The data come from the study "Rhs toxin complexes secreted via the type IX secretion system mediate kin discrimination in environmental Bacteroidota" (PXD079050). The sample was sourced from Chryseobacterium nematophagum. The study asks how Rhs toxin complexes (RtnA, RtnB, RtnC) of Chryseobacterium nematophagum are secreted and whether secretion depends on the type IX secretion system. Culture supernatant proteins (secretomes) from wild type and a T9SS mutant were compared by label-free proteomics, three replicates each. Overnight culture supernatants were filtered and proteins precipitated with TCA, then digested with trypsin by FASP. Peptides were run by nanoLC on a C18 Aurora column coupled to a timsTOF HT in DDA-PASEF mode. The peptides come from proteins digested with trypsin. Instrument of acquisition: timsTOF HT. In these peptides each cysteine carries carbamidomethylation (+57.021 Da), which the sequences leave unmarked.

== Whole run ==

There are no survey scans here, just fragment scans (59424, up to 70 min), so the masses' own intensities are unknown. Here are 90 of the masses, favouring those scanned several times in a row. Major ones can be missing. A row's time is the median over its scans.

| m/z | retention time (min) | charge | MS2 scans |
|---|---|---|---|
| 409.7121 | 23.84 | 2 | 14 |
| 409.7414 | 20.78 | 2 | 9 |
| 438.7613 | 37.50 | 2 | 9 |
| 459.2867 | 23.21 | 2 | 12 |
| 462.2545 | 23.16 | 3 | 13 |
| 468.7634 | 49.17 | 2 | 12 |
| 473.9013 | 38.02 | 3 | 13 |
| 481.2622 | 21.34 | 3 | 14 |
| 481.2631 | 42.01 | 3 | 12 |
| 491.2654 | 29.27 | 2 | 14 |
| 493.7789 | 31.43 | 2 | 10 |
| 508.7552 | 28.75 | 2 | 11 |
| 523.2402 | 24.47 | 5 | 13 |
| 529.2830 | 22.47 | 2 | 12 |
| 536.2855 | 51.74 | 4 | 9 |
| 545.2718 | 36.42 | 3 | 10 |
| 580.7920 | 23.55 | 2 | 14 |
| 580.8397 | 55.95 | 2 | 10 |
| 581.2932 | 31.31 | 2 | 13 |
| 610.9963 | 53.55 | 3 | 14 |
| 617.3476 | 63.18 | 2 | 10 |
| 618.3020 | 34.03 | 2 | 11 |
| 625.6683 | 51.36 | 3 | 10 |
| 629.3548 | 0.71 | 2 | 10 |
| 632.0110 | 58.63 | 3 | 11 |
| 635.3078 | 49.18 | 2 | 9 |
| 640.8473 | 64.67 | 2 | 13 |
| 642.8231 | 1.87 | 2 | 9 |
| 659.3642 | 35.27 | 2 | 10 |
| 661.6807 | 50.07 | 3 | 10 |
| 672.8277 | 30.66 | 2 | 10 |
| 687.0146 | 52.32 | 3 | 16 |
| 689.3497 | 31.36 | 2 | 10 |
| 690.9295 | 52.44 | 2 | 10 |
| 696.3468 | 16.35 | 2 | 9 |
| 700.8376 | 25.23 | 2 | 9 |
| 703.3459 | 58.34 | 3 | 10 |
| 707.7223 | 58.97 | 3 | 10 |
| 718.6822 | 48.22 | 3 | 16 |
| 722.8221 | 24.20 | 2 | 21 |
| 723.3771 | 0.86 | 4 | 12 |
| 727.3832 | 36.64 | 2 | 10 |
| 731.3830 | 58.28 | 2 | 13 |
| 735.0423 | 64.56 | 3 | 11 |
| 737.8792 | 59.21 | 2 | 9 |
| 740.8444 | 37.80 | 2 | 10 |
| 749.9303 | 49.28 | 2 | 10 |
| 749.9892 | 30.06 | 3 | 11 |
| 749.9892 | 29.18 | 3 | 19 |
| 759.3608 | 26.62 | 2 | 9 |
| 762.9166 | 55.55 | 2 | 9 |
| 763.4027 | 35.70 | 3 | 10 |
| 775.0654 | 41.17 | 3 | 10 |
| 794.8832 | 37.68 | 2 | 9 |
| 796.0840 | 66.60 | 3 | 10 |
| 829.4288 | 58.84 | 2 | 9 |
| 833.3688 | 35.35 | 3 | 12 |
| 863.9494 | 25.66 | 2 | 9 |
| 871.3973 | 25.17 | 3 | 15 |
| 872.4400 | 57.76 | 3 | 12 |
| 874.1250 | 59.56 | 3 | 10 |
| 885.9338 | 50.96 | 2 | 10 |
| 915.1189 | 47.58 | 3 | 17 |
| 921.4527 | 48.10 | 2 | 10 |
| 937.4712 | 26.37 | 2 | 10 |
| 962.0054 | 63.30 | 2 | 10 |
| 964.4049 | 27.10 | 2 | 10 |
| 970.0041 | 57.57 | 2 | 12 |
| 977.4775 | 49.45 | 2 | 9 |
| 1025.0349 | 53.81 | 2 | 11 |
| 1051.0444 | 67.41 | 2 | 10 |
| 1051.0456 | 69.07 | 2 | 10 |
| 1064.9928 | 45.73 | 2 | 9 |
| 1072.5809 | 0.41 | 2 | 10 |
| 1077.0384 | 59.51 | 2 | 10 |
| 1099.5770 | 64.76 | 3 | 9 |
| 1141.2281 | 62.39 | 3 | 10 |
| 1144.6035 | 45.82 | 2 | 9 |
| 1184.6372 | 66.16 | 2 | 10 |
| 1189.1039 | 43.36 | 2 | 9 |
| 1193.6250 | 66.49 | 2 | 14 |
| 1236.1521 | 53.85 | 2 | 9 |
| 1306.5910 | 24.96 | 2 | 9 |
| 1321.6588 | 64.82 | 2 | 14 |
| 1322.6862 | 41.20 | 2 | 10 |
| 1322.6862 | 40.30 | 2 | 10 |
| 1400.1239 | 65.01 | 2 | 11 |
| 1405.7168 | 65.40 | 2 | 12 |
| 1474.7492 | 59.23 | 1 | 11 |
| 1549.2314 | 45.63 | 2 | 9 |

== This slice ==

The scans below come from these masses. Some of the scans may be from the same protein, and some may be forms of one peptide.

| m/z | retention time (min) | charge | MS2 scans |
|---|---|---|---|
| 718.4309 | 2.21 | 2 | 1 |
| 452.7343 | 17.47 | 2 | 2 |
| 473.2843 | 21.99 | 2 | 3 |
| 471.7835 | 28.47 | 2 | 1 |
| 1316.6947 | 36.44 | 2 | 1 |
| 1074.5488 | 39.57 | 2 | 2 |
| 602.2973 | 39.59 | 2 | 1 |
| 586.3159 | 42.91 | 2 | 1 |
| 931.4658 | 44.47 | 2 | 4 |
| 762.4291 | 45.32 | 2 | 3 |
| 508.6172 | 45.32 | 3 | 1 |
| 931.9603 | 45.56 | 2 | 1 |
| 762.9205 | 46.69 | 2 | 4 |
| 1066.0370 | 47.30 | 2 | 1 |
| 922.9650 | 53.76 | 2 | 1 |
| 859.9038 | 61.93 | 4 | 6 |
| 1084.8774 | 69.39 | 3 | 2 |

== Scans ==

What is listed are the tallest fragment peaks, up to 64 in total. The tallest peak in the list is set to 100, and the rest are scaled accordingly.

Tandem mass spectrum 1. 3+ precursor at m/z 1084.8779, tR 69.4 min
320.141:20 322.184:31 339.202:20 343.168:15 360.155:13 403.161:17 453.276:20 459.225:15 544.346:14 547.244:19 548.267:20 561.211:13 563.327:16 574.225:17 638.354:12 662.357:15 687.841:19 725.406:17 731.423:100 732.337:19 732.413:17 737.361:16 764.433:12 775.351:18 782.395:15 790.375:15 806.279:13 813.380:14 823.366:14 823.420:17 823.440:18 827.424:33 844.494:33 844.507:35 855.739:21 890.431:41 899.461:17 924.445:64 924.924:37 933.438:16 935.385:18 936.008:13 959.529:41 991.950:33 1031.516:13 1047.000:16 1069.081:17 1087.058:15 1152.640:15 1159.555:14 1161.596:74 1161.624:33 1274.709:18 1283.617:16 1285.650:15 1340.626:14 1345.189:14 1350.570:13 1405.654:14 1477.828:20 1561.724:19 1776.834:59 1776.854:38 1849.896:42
Top hit: GNFLDPMCGSGTLLIEAAMIAMDLPAQIFR 90%
Assigned peaks: y2 (322.184) | b5 (547.244) | y4 (563.327) | y6 (731.423) | b7 (775.351) | y7 (844.507) | b8 (935.385) | y8 (959.529) | y10 (1161.596) | y11 (1274.709) | y25-NH3^2 (1345.189) | b13 (1350.570) | b17 (1776.834)

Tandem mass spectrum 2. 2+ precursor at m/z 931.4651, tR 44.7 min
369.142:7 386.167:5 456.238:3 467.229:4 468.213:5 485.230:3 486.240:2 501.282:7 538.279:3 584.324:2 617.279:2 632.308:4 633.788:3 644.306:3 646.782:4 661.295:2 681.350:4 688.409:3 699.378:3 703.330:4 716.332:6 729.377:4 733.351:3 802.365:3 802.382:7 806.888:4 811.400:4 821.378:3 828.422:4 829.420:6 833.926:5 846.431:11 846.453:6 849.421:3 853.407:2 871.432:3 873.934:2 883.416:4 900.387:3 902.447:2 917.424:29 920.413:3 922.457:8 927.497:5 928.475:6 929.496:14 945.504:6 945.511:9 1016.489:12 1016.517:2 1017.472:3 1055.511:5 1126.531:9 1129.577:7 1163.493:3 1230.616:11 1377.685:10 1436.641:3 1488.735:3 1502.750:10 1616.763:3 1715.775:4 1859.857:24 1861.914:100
Top hit: QEQVFTLVPDNESDLK 90%
Assigned peaks: b3-NH3 (369.142) | b3 (386.167) | b4-H2O (467.229) | b4-NH3 (468.213) | b4 (485.230) | b5 (632.308) | b6-NH3 (716.332) | b6 (733.351) | y7-H2O (802.365) | b7-H2O (828.422) | b7-NH3 (829.420) | b7 (846.431) | y8-NH3 (900.387) | y8 (917.424) | prec-H2O^2 (922.457) | b8-H2O (927.497) | b8-NH3 (928.475) | b8 (945.504) | y9 (1016.489) | y10 (1129.577) | y11 (1230.616) | y12 (1377.685) | prec (1861.914)

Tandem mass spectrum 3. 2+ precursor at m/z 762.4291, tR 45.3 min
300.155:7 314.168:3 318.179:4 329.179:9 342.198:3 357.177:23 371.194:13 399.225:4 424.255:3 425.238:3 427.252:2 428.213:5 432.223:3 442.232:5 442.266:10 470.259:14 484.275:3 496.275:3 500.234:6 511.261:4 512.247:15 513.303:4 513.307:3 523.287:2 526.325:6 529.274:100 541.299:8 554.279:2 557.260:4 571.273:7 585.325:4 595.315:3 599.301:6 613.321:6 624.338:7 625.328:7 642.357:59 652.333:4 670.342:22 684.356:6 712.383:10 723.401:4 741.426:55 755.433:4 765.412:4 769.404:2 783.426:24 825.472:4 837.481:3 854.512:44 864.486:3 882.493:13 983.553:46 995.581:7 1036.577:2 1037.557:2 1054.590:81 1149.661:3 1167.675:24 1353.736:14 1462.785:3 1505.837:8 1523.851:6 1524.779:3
Top hit: AVGEIAEIVLPNGNK 99%
Assigned peaks: internal GEI (300.155) | y3 (318.179) | a4 (329.179) | b4 (357.177) | internal GEIA (371.194) | internal VGEI (399.225) | internal VLPN (424.255) | internal IAEI (427.252) | y4 (432.223) | a5 (442.266) | b5 (470.259) | y5-NH3 (512.247) | a6 (513.303) | b6-H2O (523.287) | y5 (529.274) | b6 (541.299) | y6-NH3 (625.328) | y6 (642.357) | b7-H2O (652.333) | b7 (670.342) | y7 (741.426) | a8 (755.433) | b8-H2O (765.412) | b8 (783.426) | y8-NH3 (837.481) | y8 (854.512) | b9-H2O (864.486) | b9 (882.493) | y9 (983.553) | b10 (995.581) | y10-H2O (1036.577) | y10-NH3 (1037.557) | y10 (1054.590) | y11-H2O (1149.661) | y11 (1167.675) | y13 (1353.736) | prec (1523.851)

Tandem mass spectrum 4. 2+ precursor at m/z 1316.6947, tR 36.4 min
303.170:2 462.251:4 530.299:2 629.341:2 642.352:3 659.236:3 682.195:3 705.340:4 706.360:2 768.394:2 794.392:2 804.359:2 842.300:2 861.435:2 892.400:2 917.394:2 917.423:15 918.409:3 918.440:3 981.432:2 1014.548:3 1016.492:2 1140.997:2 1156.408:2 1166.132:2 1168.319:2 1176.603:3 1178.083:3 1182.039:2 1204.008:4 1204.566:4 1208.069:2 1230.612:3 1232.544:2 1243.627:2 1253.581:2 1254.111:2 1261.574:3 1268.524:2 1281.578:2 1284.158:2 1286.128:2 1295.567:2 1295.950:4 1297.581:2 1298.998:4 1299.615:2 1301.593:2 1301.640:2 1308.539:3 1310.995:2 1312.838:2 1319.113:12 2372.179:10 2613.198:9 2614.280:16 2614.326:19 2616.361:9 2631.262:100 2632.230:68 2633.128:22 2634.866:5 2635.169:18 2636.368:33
Top hit: LKNNATKQEQVFTLVPDNESDLK as its M+1 isotope 80%
Assigned peaks: y4 (462.251) | b6 (642.352) | y6 (705.340) | y14-NH3^2 (794.392) | y8 (917.423) | y9 (1016.492) | b21-NH3^2 (1178.083) | y11 (1230.612) | b21 (2372.179)

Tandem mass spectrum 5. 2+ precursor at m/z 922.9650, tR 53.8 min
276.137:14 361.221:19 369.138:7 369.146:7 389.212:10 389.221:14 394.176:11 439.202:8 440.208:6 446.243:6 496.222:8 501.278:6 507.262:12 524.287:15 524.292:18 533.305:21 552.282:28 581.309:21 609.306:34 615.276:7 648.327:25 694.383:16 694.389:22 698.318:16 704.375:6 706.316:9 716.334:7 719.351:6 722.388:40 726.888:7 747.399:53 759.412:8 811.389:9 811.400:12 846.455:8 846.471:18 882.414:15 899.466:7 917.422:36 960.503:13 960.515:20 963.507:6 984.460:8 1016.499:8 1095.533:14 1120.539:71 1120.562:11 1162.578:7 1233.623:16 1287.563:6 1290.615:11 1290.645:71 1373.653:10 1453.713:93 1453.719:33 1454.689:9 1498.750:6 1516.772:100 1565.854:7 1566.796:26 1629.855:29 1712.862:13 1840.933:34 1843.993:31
Compared with scan 2, the neutral mass is about 17.00 Da lighter. Recurring here: scan 2's y8 and y9. Shifted by that mass: that scan's b6 to 716.334.
Top hit: (pyro)-QEQVFTLVPDNESDLK 90%
Assigned peaks: b3 (369.138) | b5 (615.276) | b6-H2O (698.318) | b6 (716.334) | b7-H2O (811.400) | y8 (917.422) | y9 (1016.499)
Further peaks fit a co-eluting peptide: GAFIYGICNVVDSSIAR/2 at m/z 921.47, with b3 (276.137) | b4 (389.221) | y5 (533.305) | b5 (552.282) | b6 (609.306) | y6 (648.327) | b7 (722.388) | y7 (747.399) | y8 (846.471) | b8 (882.414) | y9 (960.515) | b10 (1095.533) | y10 (1120.539) | y11 (1233.623) | y12 (1290.645) | y13 (1453.713) | y14 (1566.796)

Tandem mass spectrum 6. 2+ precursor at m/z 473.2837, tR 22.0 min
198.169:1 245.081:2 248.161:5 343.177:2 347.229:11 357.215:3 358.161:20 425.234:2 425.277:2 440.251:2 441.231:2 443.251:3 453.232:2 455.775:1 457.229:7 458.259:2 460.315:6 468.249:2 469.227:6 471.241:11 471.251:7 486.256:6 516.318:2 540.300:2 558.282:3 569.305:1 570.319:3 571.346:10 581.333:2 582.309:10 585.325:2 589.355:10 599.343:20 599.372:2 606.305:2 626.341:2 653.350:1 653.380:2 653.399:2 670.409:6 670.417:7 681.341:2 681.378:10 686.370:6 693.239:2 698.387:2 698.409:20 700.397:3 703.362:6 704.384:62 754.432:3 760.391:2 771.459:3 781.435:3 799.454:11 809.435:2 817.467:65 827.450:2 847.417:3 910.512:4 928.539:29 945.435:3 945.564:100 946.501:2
Top hit: unidentified

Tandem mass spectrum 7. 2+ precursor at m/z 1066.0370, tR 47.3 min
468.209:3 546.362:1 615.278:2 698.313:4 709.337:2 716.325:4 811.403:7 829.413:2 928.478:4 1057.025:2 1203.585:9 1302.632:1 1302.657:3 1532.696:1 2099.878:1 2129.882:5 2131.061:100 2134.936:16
Compared with scan 5, the neutral mass is about 286.14 Da heavier. Recurring here: that scan's b5 and b6. Shifted by that mass: scan 5's y8 to 1203.585 (y11 here), y9 to 1302.657 (y12 here).
Top hit: (pyro)-QEQVFTLVPDNESDLKTGK 90%
Assigned peaks: b4 (468.209) | y5 (546.362) | b5 (615.278) | b6-H2O (698.313) | b6 (716.325) | b7-H2O (811.403) | b7 (829.413) | b8 (928.478) | prec-H2O^2 (1057.025) | y11 (1203.585) | y12 (1302.657) | prec (2131.061)

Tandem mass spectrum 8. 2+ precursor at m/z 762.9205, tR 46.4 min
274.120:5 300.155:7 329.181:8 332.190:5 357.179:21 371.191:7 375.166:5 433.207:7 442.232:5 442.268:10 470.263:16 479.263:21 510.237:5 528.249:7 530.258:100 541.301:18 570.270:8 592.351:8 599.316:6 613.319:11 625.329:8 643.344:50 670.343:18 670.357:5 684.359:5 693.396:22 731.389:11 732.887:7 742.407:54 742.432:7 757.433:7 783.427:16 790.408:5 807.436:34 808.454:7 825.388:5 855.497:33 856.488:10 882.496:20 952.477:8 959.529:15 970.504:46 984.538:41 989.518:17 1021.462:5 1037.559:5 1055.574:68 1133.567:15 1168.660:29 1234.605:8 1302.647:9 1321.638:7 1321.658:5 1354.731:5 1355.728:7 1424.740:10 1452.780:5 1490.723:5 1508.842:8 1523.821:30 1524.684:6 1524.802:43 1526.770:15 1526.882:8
Compared with scan 3, this peptide measures about 0.98 Da heavier. Recurring here: that scan's b4, b5, b6, b7, b8 and b9. Moved by the same mass: that scan's y4 to 433.207, y5 to 530.258, y6 to 643.344, y7 to 742.407, y8 to 855.497.
Top hit: AVGEIAEIVLPN(deam)GNK 75% / AVGEIAEIVLPNGN(deam)K 20%
Positional isomers that this scan does not fully resolve.
Assigned peaks (top candidate): internal GEI (300.155) | a4 (329.181) | b4 (357.179) | internal GEIA (371.191) | y4 (433.207) | a5 (442.268) | b5 (470.263) | y5 (530.258) | b6 (541.301) | y6 (643.344) | b7 (670.343) | y7 (742.407) | b8 (783.427) | y8 (855.497) | b9 (882.496) | y9 (984.538) | y10-H2O (1037.559) | y10 (1055.574) | y11 (1168.660) | y13 (1354.731) | y13 isotope (1355.728)

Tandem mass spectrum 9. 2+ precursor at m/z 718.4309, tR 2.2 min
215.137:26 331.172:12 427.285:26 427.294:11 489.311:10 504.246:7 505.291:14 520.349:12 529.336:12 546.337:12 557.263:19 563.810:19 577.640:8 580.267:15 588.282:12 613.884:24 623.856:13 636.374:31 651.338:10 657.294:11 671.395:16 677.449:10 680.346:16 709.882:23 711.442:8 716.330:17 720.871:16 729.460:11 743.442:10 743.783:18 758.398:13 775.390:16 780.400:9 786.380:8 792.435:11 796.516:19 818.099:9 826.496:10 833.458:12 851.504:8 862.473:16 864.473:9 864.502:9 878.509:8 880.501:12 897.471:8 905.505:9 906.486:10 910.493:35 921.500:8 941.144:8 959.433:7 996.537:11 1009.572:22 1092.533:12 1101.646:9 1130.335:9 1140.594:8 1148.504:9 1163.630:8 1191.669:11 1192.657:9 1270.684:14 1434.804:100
Top hit: TIVIVDDHVLIAK 40%
Assigned peaks: b2 (215.137) | b4 (427.294) | y9^2 (505.291) | b12-H2O^2 (636.374) | y8 (910.493) | y9 (1009.572)

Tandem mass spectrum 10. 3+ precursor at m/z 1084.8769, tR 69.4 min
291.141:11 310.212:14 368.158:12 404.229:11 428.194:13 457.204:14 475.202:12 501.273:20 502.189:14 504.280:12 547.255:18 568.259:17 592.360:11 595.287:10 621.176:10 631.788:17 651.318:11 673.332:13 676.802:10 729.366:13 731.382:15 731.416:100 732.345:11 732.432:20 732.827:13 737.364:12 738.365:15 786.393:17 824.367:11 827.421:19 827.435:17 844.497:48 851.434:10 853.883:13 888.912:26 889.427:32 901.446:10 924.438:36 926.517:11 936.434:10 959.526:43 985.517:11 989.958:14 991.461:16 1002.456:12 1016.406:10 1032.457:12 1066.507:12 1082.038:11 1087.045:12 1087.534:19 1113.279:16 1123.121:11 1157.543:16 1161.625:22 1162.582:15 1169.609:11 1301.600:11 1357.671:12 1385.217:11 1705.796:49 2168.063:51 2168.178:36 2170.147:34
The same precursor as scan 1 and at about the same time. Recurring here: scan 1's b5, y6, y7 and y8.
Top hit: GNFLDPMCGSGTLLIEAAMIAMDLPAQIFR 60%
Assigned peaks: a3 (291.141) | b5 (547.255) | y6 (731.416) | y7 (844.497) | y8 (959.526) | y10 (1161.625) | b16 (1705.796)

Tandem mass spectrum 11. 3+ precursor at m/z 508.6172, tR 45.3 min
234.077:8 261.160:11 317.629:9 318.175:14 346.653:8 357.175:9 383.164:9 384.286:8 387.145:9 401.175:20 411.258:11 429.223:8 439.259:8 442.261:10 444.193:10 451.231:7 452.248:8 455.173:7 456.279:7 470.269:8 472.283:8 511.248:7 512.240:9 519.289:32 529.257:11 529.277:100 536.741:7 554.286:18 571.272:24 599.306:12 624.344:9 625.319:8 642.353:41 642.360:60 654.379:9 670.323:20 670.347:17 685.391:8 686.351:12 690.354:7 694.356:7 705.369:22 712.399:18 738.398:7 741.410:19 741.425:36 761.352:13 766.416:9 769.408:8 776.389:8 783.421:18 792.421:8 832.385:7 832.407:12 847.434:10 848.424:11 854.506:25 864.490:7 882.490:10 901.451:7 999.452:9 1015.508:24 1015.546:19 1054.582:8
The same neutral mass as scan 3, at another charge and at about the same time. The peaks in common include scan 3's b8, b9, y3, y5, y6, y7, y8 and y10.
Top hit: AVGEIAEIVLPNGNK 99%
Assigned peaks: y2 (261.160) | y3 (318.175) | b4 (357.175) | internal PNGN (383.164) | b5-H2O (452.248) | b5 (470.269) | y5-NH3 (512.240) | y10-NH3^2 (519.289) | y5 (529.277) | y6-NH3 (625.319) | y6 (642.360) | b7 (670.347) | y7 (741.425) | b8 (783.421) | y8 (854.506) | b9-H2O (864.490) | b9 (882.490) | y10 (1054.582)

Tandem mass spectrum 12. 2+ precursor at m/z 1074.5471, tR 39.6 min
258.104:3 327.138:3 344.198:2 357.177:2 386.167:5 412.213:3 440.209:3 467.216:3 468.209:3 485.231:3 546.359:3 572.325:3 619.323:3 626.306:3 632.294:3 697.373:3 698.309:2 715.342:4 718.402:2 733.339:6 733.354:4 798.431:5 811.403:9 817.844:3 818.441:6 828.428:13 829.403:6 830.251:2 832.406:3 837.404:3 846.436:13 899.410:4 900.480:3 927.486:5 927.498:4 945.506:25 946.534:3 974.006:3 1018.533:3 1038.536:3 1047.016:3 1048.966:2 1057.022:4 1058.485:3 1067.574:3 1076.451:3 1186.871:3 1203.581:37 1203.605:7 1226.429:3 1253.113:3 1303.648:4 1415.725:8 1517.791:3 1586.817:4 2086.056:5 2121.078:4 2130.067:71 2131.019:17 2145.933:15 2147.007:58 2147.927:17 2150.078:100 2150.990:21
Against scan 7, this peptide measures about 17.02 Da heavier. Recurring here: that scan's y5 and y11. Shifted by that mass: scan 7's b4 to 485.231, b5 to 632.294, b6 to 733.354, b7 to 846.436, b8 to 945.506.
Top hit: QEQVFTLVPDNESDLKTGK 90%
Assigned peaks: b2 (258.104) | internal EQV (357.177) | b3 (386.167) | b4-H2O (467.216) | b4-NH3 (468.209) | b4 (485.231) | y5 (546.359) | b5 (632.294) | b6-H2O (715.342) | b6 (733.354) | a7 (818.441) | b7-H2O (828.428) | b7-NH3 (829.403) | b7 (846.436) | b8-H2O (927.498) | b8 (945.506) | y11 (1203.581) | y13 (1415.725)

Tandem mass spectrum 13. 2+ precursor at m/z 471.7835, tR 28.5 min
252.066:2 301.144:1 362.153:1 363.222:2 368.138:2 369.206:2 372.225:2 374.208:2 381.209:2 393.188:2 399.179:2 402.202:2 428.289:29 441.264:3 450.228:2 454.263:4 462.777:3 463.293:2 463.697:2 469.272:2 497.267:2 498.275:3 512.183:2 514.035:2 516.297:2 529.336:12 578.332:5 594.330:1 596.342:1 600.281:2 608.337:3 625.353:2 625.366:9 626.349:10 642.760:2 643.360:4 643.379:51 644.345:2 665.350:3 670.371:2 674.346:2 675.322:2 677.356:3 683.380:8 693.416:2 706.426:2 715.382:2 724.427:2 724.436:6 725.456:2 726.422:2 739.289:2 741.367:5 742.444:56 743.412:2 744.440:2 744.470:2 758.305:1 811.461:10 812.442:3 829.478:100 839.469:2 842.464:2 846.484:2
Top hit: ISVNTPIAK 99%
Assigned peaks: internal SVNT (402.202) | y4 (428.289) | prec-H2O^2 (462.777) | y5 (529.336) | b6-H2O (594.330) | y6-H2O (625.366) | y6-NH3 (626.349) | y6 (643.379) | y7-H2O (724.436) | y7 (742.444) | y8 (829.478)

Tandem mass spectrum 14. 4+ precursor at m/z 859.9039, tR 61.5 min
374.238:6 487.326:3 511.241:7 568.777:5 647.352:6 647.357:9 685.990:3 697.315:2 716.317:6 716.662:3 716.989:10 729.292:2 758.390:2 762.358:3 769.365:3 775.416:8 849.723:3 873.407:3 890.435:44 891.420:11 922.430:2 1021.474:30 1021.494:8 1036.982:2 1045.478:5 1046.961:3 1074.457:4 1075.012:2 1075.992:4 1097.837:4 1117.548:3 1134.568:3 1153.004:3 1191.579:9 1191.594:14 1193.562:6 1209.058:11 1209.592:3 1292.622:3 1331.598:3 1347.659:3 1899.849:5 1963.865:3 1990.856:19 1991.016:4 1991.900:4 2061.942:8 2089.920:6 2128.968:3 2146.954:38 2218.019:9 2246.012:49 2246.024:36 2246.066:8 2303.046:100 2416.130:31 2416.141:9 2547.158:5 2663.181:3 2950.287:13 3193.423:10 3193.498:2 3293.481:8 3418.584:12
Top hit: no peptide assigned

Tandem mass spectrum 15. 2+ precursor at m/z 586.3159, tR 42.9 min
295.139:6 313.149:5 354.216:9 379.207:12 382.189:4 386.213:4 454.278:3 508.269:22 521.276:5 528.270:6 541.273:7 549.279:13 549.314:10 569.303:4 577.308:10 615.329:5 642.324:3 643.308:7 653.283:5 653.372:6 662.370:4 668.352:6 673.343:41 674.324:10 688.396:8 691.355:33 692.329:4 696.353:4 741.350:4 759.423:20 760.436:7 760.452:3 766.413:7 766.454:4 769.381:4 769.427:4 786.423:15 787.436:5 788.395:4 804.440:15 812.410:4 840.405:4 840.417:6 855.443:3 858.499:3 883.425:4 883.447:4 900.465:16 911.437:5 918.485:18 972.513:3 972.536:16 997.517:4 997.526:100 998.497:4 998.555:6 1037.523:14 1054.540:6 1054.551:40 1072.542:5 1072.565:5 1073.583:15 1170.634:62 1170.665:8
Top hit: unidentified

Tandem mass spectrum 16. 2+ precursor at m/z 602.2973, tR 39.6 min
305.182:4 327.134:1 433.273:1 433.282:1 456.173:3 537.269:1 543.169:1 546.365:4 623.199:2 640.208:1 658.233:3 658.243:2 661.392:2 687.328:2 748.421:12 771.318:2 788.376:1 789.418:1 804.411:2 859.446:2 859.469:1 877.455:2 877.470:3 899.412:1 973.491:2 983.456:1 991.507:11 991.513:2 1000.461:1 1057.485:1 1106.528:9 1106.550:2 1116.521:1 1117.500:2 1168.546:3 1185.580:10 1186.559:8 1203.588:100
Top hit: PDNESDLKTGK 99%
Assigned peaks: y3 (305.182) | b3 (327.134) | y4 (433.273) | b4 (456.173) | y5 (546.365) | b6 (658.233) | y6 (661.392) | y7 (748.421) | b7 (771.318) | y8-H2O (859.446) | y8 (877.455) | b8 (899.412) | y9-H2O (973.491) | y9 (991.507) | b9 (1000.461) | b10 (1057.485) | y10 (1106.528) | prec (1203.588)

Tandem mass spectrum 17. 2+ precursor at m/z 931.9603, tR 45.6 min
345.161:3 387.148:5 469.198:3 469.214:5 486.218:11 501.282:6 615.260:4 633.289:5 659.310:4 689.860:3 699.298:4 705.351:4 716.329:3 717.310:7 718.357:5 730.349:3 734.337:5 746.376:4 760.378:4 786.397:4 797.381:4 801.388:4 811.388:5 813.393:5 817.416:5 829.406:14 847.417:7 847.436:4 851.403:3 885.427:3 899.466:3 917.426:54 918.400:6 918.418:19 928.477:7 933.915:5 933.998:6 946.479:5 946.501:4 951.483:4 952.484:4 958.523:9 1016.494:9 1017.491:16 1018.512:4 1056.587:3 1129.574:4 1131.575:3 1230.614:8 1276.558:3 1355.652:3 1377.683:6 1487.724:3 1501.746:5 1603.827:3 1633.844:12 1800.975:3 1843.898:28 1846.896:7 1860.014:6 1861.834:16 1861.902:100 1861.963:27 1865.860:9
Relative to scan 2, this peptide measures about 0.99 Da heavier. Shared peaks include that scan's y8, y9, y10, y11 and y12. Shifted by that mass: that scan's b3 to 387.148, b4 to 486.218, b5 to 633.289, b6 to 734.337, b7 to 847.417.
Top hit: QEQ(deam)VFTLVPDNESDLK 65% / Q(deam)EQVFTLVPDNESDLK 20%
Positional isomers that this scan does not fully resolve.
Assigned peaks (top candidate): b3 (387.148) | b4-NH3 (469.198) | b4 (486.218) | b5 (633.289) | y6 (705.351) | b6-H2O (716.329) | b6-NH3 (717.310) | b6 (734.337) | b7-H2O (829.406) | b7 (847.417) | y8 (917.426) | b8-H2O (928.477) | b8 (946.479) | y9 (1016.494) | y10 (1129.574) | y11 (1230.614) | y12 (1377.683)

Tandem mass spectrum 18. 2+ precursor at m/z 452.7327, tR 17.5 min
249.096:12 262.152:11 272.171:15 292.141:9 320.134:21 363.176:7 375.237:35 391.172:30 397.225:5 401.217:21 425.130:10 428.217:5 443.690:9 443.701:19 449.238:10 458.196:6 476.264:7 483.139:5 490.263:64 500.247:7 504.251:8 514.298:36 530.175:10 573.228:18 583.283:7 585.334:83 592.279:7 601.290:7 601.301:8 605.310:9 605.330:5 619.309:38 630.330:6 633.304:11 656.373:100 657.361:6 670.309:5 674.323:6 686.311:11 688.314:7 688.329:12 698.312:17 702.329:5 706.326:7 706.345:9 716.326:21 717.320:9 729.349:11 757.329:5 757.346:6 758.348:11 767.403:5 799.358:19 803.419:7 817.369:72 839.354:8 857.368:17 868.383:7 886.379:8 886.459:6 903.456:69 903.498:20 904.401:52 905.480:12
Top hit: no peptide assigned

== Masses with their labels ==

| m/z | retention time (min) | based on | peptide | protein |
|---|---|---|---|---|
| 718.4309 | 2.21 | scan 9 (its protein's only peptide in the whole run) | TIVIVDDHVLIAK (only a guess) | DNA-binding response regulator (A0A3M7TB41), if the peptide is right (rests on one peptide) |
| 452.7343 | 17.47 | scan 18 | unassigned | - |
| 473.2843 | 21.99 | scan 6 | unassigned | - |
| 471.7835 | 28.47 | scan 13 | ISVNTPIAK | greA |
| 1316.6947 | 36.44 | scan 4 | LKNNATKQEQVFTLVPDNESDLK as its M+1 isotope (uncertain) | greA, if the peptide is right |
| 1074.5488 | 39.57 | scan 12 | QEQVFTLVPDNESDLKTGK | greA |
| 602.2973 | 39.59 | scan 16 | PDNESDLKTGK | greA |
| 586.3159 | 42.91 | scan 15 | unassigned | - |
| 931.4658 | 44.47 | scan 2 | QEQVFTLVPDNESDLK | greA |
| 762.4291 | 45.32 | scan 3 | AVGEIAEIVLPNGNK | greA |
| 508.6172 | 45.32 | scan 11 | AVGEIAEIVLPNGNK | greA |
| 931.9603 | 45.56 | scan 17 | QEQ(deam)VFTLVPDNESDLK (site uncertain) | greA |
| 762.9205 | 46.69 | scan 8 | AVGEIAEIVLPN(deam)GNK (site uncertain) | greA |
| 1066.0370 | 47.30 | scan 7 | (pyro)-QEQVFTLVPDNESDLKTGK | greA |
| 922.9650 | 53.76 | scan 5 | (pyro)-QEQVFTLVPDNESDLK | greA |
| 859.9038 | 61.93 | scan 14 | unassigned | - |
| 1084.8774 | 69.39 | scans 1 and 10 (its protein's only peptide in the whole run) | GNFLDPMCGSGTLLIEAAMIAMDLPAQIFR | Class I SAM-dependent RNA methyltransferase (A0A3M7TIH9) (rests on one peptide) |

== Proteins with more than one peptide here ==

- Scans 2, 3, 5, 7, 8, 11, 12, 13, 16 and 17: 5 peptides of Transcription elongation factor GreA (greA, A0A3M7LEQ0). These scans cover residues 99-126 and 132-146 of its 156 residues. Scan 4 may belong here too.